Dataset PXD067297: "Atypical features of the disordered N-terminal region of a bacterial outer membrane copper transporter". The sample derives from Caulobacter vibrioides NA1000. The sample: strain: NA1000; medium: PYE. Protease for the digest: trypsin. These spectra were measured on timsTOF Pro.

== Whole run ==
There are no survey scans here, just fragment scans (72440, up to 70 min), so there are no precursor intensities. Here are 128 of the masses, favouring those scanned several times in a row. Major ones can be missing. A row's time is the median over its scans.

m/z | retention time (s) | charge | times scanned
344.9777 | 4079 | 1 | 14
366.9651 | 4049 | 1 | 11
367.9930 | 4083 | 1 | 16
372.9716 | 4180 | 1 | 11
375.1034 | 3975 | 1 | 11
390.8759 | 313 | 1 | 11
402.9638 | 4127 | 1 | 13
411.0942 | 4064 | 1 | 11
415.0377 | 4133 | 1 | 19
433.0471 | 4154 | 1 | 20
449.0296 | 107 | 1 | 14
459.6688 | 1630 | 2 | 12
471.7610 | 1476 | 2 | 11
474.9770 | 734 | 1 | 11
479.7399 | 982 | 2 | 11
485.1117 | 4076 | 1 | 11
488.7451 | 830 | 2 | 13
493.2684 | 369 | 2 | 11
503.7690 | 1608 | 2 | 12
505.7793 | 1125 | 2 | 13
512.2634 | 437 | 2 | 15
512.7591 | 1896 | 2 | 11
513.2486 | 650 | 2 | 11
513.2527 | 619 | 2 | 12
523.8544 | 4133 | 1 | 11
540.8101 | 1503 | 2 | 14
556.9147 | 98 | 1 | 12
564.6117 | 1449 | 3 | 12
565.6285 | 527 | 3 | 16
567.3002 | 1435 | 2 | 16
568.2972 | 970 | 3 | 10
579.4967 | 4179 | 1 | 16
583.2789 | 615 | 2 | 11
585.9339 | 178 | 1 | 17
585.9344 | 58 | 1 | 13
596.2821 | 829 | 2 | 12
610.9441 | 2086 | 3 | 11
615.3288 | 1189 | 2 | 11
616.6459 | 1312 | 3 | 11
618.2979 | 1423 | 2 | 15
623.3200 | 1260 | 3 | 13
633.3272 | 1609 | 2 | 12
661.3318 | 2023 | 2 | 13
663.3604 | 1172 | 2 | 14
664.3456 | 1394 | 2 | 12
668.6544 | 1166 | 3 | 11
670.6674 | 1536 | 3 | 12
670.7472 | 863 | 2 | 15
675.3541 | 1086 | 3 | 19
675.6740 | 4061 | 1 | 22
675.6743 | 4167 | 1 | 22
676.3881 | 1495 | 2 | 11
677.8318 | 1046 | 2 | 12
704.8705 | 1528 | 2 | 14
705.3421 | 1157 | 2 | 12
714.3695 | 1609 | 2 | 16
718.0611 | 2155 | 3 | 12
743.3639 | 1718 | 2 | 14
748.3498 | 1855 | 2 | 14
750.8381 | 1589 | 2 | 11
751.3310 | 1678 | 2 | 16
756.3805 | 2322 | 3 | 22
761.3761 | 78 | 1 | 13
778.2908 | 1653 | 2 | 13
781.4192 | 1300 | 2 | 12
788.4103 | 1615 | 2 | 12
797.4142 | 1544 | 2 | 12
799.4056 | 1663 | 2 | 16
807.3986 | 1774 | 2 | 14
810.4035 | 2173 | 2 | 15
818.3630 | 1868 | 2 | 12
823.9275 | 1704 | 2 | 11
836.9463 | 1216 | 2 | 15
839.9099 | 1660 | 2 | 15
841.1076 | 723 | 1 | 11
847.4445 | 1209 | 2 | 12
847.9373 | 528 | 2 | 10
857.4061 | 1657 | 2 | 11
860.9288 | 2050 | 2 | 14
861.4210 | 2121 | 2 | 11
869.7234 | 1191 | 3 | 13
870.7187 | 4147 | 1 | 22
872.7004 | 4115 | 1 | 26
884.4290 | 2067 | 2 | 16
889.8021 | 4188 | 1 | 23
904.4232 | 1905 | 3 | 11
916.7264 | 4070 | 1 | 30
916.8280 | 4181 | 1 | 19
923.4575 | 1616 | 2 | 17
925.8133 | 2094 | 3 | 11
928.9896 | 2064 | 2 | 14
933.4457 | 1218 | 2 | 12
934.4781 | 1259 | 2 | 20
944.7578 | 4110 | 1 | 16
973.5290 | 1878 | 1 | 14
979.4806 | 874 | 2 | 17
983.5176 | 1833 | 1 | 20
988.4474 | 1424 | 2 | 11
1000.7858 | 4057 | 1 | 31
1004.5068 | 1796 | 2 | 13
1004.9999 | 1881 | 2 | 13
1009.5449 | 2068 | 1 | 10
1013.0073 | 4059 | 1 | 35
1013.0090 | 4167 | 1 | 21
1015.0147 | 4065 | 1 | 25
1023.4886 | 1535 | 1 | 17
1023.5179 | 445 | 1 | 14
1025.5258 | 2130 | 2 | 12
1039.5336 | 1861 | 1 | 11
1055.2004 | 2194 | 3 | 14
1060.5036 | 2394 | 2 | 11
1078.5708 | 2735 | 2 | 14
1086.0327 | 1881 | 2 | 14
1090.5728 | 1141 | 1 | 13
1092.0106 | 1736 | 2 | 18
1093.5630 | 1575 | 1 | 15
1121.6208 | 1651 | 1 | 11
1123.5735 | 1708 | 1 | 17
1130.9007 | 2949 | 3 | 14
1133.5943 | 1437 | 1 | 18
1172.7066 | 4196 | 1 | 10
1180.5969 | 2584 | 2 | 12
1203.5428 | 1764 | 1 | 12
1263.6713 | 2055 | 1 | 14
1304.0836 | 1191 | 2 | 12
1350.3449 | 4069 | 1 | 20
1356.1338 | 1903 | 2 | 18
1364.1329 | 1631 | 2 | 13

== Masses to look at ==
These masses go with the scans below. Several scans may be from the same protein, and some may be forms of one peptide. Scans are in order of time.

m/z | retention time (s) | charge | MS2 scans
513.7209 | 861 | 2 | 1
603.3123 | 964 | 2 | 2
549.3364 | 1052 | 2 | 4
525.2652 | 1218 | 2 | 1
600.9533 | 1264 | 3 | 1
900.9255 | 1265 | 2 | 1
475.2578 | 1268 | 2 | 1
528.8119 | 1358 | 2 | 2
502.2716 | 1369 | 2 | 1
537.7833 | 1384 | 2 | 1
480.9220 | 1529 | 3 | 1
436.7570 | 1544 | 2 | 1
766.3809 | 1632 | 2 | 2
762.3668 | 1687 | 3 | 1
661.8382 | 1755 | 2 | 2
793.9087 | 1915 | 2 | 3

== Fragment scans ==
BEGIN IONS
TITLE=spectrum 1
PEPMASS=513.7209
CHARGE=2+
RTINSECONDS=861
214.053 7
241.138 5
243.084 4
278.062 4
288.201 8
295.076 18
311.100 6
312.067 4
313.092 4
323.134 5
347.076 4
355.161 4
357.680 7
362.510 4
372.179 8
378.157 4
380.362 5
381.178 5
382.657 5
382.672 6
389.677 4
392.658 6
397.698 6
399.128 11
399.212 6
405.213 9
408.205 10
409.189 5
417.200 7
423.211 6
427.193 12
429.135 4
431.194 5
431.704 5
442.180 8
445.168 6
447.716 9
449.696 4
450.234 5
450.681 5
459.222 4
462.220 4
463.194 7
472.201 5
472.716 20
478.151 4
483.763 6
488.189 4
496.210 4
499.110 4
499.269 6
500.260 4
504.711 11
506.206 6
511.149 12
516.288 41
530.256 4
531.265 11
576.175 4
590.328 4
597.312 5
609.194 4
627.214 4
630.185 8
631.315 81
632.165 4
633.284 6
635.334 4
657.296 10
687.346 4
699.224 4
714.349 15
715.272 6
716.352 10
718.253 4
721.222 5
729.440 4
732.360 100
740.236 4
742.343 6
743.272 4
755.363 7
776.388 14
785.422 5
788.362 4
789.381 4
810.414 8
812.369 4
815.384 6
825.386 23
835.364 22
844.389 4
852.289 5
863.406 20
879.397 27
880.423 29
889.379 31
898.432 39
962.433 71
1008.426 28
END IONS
Rank 1: M(+15.99)M(+15.99)TDNNIR, probability 99%
From: Thiol:disulfide interchange protein dsbA (CCNA_00379, A0A0H3C562)
Peak annotations:
732.36	y6
631.32	y5
516.29	y4
879.40	y7
295.08	b2
714.35	y6-H2O
511.15	b4
504.71	precursor-H2O^2
288.20	y2
357.68	y6-H2O^2
445.17	internal TDNN
499.27	y4-NH3
431.19	y7-H2O^2
721.22	b6-H2O

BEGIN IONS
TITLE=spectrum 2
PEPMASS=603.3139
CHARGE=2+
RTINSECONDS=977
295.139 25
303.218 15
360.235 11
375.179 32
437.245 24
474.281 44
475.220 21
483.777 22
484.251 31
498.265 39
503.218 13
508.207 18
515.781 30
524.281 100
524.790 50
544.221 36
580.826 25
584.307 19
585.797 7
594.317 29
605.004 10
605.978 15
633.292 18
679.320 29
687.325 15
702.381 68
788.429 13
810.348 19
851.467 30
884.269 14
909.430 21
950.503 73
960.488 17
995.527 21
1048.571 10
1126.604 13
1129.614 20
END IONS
Rank 1: GTPTFEVNGKR, probability 99%
From: Thiol:disulfide interchange protein dsbA (CCNA_00379, A0A0H3C562)
Peak annotations:
524.28	y9^2
950.50	y8
702.38	y6
474.28	y4
594.32	precursor-H2O^2
475.22	internal PTFE
633.29	b6
303.22	y2
360.24	y3

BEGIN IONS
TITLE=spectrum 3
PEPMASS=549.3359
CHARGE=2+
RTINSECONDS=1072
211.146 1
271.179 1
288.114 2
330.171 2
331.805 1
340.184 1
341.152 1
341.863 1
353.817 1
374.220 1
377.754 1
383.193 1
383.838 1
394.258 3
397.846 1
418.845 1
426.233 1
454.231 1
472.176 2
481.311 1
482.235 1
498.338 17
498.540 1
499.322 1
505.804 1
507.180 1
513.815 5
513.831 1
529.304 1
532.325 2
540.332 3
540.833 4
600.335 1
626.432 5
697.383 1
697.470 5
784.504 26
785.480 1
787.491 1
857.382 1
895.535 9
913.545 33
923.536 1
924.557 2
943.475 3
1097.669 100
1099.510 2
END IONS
Rank 1: AIESAKPILR, probability 99%
From: Apolipoprotein N-acyltransferase (lnt, Q9AC16)
Peak annotations:
1097.67	precursor
913.55	y8
784.50	y7
498.34	y4
895.54	y8-H2O
513.82	y9^2
626.43	y5
697.47	y6
540.33	precursor-H2O^2
271.18	y2-NH3
697.38	b7
454.23	b5-H2O
383.19	b4-H2O
481.31	y4-NH3
600.34	b6

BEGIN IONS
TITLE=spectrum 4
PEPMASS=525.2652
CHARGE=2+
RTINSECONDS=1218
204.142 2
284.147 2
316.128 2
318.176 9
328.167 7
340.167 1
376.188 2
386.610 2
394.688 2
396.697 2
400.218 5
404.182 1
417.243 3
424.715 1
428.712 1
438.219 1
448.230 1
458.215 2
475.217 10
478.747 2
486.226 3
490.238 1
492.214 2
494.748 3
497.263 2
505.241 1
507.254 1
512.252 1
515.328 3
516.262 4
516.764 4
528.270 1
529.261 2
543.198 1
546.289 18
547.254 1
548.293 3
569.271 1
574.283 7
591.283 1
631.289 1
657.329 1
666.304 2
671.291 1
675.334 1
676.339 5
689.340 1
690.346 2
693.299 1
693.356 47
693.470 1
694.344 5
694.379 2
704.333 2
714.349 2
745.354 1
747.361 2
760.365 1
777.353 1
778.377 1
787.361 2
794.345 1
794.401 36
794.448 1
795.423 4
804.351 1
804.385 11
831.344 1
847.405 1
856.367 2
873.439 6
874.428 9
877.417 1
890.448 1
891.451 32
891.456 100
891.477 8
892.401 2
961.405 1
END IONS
Against scan 2, this peptide measures about 156.10 Da lighter. Moved by the same mass: scan 2's y4 to 318.18 (y3 here), y6 to 546.29 (y5 here), y8 to 794.40 (y7 here).
Rank 1: GTPTFEVNGK, probability 99%
From: Thiol:disulfide interchange protein dsbA (CCNA_00379, A0A0H3C562)
Peak annotations:
891.46	y8
693.36	y6
794.40	y7
546.29	y5
475.22	internal PTFE
874.43	y8-NH3
318.18	y3
574.28	internal PTFEV
873.44	y8-H2O
400.22	y4-NH3
516.76	precursor-H2O^2+i
516.26	precursor-H2O^2
417.24	y4
376.19	internal FEV
529.26	y5-NH3
714.35	b7-H2O

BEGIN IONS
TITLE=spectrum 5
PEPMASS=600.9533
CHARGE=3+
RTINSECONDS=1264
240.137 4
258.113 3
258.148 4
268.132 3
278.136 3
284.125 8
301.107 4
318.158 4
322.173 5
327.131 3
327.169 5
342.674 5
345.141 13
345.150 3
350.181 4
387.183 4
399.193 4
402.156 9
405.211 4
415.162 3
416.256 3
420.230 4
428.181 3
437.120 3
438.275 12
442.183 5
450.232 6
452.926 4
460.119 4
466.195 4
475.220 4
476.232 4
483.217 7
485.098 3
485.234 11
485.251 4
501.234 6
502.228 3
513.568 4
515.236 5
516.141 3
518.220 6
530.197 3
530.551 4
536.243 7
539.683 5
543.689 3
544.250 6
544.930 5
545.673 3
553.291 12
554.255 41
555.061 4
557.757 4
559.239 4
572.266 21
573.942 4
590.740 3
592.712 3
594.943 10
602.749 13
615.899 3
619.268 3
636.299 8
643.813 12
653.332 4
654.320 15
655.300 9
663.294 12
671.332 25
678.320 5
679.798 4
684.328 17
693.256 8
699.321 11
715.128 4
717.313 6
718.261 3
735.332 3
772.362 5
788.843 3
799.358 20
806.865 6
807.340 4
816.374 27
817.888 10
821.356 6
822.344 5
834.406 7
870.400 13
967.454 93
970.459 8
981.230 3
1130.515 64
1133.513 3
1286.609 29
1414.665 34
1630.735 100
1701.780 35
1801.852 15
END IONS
Rank 1: VASEQGVYPADMDYKK, probability 99%
From: ABC transporter substrate-binding protein (CCNA_02716, A0A0H3CCW7)
Peak annotations:
1630.74	y14
967.45	y8
1130.52	y9
554.26	b6-H2O
1701.78	y15
1414.67	y12
1286.61	y11
816.37	b8-H2O
671.33	b7
572.27	b6
799.36	y6
684.33	y5
654.32	b7-NH3
870.40	y7
345.14	internal SEQ
643.81	y11^2
438.28	y3
553.29	y4
699.32	y12-NH3^2
594.94	precursor-H2O^3
284.13	internal PAD
693.26	internal PADMDY
834.41	b8
544.25	y14^3
806.87	y14-H2O^2
342.67	y5^2
515.24	b5
772.36	y13^2
387.18	b4
258.15	b3
240.14	b3-H2O
653.33	b7-H2O
475.22	y8-H2O^2
415.16	internal PADM
327.13	internal SEQ-H2O

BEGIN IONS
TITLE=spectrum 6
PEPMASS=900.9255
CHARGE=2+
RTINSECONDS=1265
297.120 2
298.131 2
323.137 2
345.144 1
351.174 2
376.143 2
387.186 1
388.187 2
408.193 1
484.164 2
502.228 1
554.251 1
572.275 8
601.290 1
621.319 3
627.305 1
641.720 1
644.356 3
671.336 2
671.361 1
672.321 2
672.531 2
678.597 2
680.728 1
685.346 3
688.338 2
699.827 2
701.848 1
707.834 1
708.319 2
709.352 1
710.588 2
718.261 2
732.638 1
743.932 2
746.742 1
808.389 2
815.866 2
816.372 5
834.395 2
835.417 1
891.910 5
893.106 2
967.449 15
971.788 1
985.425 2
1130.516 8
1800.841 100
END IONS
Same neutral mass as scan 5, in a different charge state and at about the same time. Recurring here: scan 5's b4, b7, b8, y8 and y9.
Rank 1: VASEQGVYPADMDYKK, probability 90%
From: ABC transporter substrate-binding protein (CCNA_02716, A0A0H3CCW7)
Peak annotations:
1800.84	precursor
967.45	y8
1130.52	y9
891.91	precursor-H2O^2
671.34	b7
834.40	b8
815.87	y14^2
707.83	y12^2
554.25	b6-H2O
387.19	b4

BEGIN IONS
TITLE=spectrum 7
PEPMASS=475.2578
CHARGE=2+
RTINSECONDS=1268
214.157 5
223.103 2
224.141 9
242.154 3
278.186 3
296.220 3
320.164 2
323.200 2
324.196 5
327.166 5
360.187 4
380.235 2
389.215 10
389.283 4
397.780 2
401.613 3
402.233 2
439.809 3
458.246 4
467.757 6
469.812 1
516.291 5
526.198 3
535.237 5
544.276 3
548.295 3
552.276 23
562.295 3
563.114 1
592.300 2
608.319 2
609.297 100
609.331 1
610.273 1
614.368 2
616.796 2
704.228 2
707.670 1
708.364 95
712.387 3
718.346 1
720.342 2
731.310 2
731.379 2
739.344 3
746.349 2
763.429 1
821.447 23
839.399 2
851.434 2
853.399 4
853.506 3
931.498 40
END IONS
Rank 1: QLVGYVDR, probability 99%
From: Transporter, sodium/bile acid symporter family (CCNA_01729, A0A0H3C8P0)
Peak annotations:
609.30	y5
708.36	y6
821.45	y7
552.28	y4
389.22	y3
224.14	b2-H2O
214.16	a2
544.28	b5-NH3

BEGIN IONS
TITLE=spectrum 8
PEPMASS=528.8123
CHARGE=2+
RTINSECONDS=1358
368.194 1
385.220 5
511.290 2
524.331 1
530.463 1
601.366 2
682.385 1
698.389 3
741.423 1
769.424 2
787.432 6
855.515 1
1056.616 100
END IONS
Rank 1: LRDALEAIR, probability 90%
From: Chromosome partitioning protein ParA (parA, B8GW31)
Peak annotations:
1056.62	precursor
787.43	y7
385.22	b3
698.39	b6
769.42	b7
601.37	y5
741.42	a7
368.19	b3-NH3

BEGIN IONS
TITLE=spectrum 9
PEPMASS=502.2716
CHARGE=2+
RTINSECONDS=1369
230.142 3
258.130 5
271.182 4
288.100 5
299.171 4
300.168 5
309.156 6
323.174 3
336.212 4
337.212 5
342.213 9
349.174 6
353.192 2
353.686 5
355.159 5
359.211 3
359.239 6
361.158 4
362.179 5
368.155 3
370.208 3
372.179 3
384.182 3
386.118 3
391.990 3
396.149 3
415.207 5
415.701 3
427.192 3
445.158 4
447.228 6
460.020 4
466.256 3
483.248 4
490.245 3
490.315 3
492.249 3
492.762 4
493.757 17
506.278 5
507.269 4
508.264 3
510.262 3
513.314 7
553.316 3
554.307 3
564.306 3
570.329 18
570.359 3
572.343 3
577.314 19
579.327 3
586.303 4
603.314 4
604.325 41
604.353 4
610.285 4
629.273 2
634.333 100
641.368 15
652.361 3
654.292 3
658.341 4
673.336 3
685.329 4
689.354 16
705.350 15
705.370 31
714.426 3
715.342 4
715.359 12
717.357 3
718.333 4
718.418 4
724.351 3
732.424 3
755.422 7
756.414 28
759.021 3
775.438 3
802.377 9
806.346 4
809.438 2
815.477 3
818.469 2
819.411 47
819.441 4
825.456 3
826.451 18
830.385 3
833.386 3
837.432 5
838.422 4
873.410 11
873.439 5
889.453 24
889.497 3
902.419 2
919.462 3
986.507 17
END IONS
Rank 1: LANAGAM(+15.99)LAR, probability 99%
From: Thiol:disulfide interchange protein dsbA (CCNA_00379, A0A0H3C562)
Peak annotations:
634.33	y6
819.41	y8
705.37	y7
577.31	y5
826.45	y9-CH4SO
493.76	precursor-NH3^2
641.37	y7-CH4SO
802.38	y8-NH3
342.21	y3-NH3
513.31	y5-CH4SO
309.16	y6-NH3^2
359.24	y3
506.28	y4
299.17	b3
370.21	b4
353.19	y7^2

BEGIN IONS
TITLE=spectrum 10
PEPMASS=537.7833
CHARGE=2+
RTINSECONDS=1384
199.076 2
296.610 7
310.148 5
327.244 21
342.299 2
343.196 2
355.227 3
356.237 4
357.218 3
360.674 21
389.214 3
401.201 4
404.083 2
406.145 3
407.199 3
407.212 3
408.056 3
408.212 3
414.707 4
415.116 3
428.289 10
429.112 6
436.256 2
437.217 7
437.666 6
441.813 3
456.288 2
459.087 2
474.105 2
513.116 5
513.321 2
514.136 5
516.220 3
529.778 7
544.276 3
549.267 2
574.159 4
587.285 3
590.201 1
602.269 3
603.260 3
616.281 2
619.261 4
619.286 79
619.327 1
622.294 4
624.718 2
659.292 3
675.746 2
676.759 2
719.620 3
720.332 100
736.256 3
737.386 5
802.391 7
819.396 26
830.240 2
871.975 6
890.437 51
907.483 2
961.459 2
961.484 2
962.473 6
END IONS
Rank 1: LAAVTPDMTR, probability 99%
From: 5-methyltetrahydropteroyltriglutamate--homocysteine methyltransferase (metE, Q9AAW1)
Peak annotations:
720.33	y6
619.29	y5
890.44	y8
819.40	y7
360.67	y6^2
428.29	a5
437.22	y8-NH3^2
802.39	y7-NH3
310.15	y5^2
401.20	y7-H2O^2
407.21	y3
355.23	b4
602.27	y5-NH3
961.48	y9
343.20	internal AAVT
456.29	b5

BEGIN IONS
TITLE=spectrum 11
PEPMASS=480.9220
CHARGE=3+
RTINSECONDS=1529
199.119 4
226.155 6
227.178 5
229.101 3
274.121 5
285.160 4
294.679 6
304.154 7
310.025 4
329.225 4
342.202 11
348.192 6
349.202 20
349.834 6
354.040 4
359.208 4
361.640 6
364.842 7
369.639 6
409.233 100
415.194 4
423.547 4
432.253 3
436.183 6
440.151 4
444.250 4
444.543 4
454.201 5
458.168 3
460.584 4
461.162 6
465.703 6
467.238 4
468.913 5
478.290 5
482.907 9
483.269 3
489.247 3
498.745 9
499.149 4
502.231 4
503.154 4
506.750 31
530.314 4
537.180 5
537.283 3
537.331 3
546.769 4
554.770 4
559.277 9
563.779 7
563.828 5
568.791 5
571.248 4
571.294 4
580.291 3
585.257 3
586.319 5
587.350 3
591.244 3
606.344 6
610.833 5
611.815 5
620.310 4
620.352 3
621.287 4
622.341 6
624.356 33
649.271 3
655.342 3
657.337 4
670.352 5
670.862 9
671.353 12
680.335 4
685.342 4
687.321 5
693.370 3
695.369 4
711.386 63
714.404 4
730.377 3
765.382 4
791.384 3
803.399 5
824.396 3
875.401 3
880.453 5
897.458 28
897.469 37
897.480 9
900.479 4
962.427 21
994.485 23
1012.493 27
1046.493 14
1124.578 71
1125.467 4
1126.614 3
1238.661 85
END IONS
Rank 1: TTLLDWSSKPHR, probability 99%
From: Lipoprotein (CCNA_03168, A0A0H3CE45)
Peak annotations:
409.23	y3
1238.66	y10
711.39	y6
897.47	y7
624.36	y5
506.75	y8^2
1012.49	y8
994.49	y8-H2O
342.20	internal LLD
226.16	internal KP
606.34	y5-H2O
880.45	y7-NH3
610.83	y10-H2O^2
670.35	y11^2
415.19	internal LDW
502.23	internal LDWS
730.38	b6
537.33	y4
693.37	y6-H2O
489.25	internal WSSK

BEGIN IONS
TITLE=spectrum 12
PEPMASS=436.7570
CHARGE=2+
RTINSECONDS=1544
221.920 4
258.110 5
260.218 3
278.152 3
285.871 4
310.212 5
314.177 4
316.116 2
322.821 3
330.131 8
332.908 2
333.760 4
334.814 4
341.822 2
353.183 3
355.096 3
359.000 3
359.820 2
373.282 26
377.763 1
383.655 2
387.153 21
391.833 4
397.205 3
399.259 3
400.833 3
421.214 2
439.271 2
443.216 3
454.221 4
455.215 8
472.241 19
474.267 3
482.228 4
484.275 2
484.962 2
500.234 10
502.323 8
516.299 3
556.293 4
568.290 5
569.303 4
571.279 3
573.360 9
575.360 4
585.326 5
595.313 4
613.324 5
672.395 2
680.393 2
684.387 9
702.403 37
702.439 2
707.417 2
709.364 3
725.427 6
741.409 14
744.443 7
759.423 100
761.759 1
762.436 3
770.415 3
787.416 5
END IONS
Rank 1: LGEAELLK, probability 99%
From: Lipoprotein (CCNA_03168, A0A0H3CE45)
Peak annotations:
759.42	y7
702.40	y6
373.28	y3
387.15	internal GEAE
472.24	a5
741.41	y7-H2O
500.23	b5
684.39	y6-H2O
573.36	y5
330.13	internal EAE
502.32	y4
258.11	internal GEA
585.33	a6
613.32	b6
482.23	b5-H2O
595.31	b6-H2O
353.18	b4-H2O
443.22	internal EAEL

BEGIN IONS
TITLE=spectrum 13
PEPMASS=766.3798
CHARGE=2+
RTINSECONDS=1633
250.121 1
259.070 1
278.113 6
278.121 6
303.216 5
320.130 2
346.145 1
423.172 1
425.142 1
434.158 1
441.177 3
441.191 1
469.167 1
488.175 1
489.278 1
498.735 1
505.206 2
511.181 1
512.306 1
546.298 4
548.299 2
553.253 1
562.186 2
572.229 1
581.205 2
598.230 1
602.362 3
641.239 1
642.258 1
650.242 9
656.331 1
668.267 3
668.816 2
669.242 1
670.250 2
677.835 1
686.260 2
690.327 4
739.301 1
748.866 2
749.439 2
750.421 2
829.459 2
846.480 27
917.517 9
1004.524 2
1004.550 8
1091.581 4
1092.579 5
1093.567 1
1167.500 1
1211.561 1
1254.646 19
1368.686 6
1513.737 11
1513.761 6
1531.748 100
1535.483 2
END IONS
Rank 1: YNYSSAPFLADKR, probability 99%
From: ABC transporter substrate-binding protein (CCNA_02716, A0A0H3CCW7)
Peak annotations:
1531.75	precursor
846.48	y7
1254.65	y11
917.52	y8
1004.55	y9
278.11	b2
1368.69	y12
303.22	y2
1092.58	y10+i
546.30	y10^2
1091.58	y10
602.36	y5
668.27	b6-H2O
441.18	b3
829.46	y7-NH3
749.44	y6
250.12	a2
489.28	y4
669.24	b6-NH3
511.18	b4-NH3

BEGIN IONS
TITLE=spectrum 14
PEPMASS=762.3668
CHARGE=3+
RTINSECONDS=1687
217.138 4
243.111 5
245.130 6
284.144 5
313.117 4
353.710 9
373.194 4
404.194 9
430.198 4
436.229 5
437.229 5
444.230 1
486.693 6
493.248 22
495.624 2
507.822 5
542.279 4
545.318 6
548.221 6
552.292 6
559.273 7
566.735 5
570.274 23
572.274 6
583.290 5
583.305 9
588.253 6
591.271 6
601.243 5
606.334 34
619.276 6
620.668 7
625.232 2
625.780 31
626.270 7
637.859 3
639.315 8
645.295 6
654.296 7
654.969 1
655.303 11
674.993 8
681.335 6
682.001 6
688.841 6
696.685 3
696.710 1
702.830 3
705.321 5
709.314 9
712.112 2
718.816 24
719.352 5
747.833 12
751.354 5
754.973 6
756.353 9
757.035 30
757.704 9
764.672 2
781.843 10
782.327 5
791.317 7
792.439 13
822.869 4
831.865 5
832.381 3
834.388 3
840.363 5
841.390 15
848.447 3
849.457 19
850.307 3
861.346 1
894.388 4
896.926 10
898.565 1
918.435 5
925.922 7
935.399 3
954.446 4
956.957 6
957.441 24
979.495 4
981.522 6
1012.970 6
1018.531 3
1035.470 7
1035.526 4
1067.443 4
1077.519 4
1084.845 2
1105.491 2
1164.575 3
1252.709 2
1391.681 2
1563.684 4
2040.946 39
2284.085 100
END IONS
Rank 1: MLQAANHQGGNQGEGSVLGGFGR, probability 99%
From: AIM24 family protein (CCNA_01172, A0A0H3C5S8)
Peak annotations:
2040.95	y21
606.33	y6
625.78	b12^2
718.82	b14^2
493.25	y5
849.46	y9
792.44	y8
781.84	b16-H2O^2
896.93	b18^2
756.35	precursor-H2O^3
639.32	y13^2
654.30	b13^2
645.30	b13-H2O^2
245.13	b2
956.96	y20^2
831.87	b17-NH3^2
782.33	b16-NH3^2
751.35	y16-H2O^2
436.23	y4
1035.53	y11
217.14	a2
373.19	b3
1563.68	b16-NH3
1077.52	y22^2
1105.49	b11-NH3
1391.68	y15
444.23	b4

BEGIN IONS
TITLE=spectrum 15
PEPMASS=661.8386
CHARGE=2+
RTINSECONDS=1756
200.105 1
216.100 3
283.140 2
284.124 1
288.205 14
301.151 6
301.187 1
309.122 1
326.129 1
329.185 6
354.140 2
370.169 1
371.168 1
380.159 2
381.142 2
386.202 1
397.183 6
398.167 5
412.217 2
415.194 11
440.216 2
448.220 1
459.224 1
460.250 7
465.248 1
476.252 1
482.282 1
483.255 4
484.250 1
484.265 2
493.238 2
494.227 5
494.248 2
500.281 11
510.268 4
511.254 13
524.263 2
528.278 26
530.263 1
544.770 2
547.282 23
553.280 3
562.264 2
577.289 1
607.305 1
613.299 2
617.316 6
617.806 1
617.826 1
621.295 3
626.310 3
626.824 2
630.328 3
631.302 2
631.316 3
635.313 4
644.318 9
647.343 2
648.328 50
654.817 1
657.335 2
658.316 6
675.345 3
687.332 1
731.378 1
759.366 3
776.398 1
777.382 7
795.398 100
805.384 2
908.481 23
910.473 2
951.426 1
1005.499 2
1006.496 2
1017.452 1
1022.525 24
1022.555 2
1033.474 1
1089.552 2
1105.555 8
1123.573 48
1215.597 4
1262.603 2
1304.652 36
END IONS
Rank 1: AQTNIFTSGDIR, probability 99%
From: Thiol:disulfide interchange protein dsbA (CCNA_00379, A0A0H3C562)
Peak annotations:
795.40	y7
648.33	y6
1123.57	y10
528.28	b5
1022.53	y9
908.48	y8
547.28	y5
288.21	y2
511.25	b5-NH3
415.19	b4
500.28	a5
1105.56	y10-H2O
777.38	y7-H2O
460.25	y4
658.32	b6-NH3
301.15	b3
397.18	b4-H2O
617.32	y11-H2O^2
398.17	b4-NH3
510.27	b5-H2O
675.35	b6
630.33	y6-H2O
553.28	y10-H2O^2
759.37	b7-NH3
657.34	b6-H2O
283.14	b3-H2O
1006.50	y9-NH3+i
631.30	y6-NH3
1005.50	y9-NH3
530.26	y5-NH3
617.81	y11-NH3^2
386.20	y3-NH3
476.25	internal TNIF
776.40	b7
1017.45	b10-H2O
284.12	b3-NH3
200.11	b2

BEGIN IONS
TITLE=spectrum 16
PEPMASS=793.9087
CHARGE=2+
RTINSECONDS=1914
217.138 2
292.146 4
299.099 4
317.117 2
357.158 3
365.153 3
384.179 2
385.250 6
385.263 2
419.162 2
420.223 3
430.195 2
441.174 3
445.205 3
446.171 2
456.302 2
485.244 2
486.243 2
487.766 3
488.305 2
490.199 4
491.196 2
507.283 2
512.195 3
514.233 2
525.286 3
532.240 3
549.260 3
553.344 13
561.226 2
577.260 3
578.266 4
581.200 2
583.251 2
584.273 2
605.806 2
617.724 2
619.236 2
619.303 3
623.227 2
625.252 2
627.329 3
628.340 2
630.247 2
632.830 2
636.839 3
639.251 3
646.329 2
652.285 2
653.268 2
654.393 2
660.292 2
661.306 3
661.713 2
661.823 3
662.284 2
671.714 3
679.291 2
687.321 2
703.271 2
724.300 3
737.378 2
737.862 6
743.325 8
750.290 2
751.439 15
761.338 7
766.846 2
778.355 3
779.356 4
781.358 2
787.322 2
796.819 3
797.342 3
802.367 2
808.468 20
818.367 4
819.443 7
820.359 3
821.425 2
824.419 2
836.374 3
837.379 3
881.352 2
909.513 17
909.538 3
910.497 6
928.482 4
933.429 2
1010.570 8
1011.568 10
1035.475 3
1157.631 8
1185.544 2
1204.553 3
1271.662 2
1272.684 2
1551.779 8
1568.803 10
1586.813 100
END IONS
Rank 1: LSDNFTTGPTPAPLR, probability 99%
From: Apolipoprotein N-acyltransferase (lnt, Q9AC16)
Peak annotations:
1586.81	precursor
808.47	y8
909.51	y9
751.44	y7
553.34	y5
1157.63	y11
1010.57	y10
761.34	b7-H2O
385.25	y3
779.36	b7
818.37	b8-H2O
577.26	b5
627.33	y12-H2O^2
836.37	b8
837.38	b8+i
654.39	y6
737.38	y14^2
430.20	b4
1185.54	b12-NH3
933.43	b9
660.29	b6-H2O
1271.66	y12

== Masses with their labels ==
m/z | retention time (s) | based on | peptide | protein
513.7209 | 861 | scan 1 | M(+15.99)M(+15.99)TDNNIR | Thiol:disulfide interchange protein dsbA (A0A0H3C562)
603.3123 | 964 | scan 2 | GTPTFEVNGKR | Thiol:disulfide interchange protein dsbA (A0A0H3C562)
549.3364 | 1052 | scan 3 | AIESAKPILR | lnt
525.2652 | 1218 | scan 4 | GTPTFEVNGK | Thiol:disulfide interchange protein dsbA (A0A0H3C562)
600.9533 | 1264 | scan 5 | VASEQGVYPADMDYKK | ABC transporter substrate-binding protein (A0A0H3CCW7)
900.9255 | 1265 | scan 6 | VASEQGVYPADMDYKK | ABC transporter substrate-binding protein (A0A0H3CCW7)
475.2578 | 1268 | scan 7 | QLVGYVDR | Transporter, sodium/bile acid symporter family (A0A0H3C8P0)
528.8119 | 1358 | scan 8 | LRDALEAIR | parA
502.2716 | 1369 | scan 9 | LANAGAM(+15.99)LAR | Thiol:disulfide interchange protein dsbA (A0A0H3C562)
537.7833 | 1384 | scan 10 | LAAVTPDMTR | metE
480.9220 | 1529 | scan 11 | TTLLDWSSKPHR | Lipoprotein (A0A0H3CE45)
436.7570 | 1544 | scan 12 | LGEAELLK | Lipoprotein (A0A0H3CE45)
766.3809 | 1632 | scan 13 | YNYSSAPFLADKR | ABC transporter substrate-binding protein (A0A0H3CCW7)
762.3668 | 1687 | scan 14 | MLQAANHQGGNQGEGSVLGGFGR | AIM24 family protein (A0A0H3C5S8)
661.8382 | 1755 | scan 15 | AQTNIFTSGDIR | Thiol:disulfide interchange protein dsbA (A0A0H3C562)
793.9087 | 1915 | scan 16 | LSDNFTTGPTPAPLR | lnt

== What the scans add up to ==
- Scans 1, 2, 4, 9 and 15: 5 peptides of Thiol:disulfide interchange protein dsbA (CCNA_00379, A0A0H3C562). These scans cover residues 90-99, 116-127 and 163-181 of its 204 residues.
- Scans 3 and 16: 2 peptides of Apolipoprotein N-acyltransferase (lnt, Q9AC16). These scans cover residues 370-384 and 440-449 of its 530 residues.
- Scans 5, 6 and 13: 2 peptides of ABC transporter substrate-binding protein (CCNA_02716, A0A0H3CCW7). These scans cover residues 169-181 and 308-323 of its 334 residues.
- Scans 11 and 12: 2 peptides of Lipoprotein (CCNA_03168, A0A0H3CE45). These scans cover residues 65-72 and 180-191 of its 283 residues.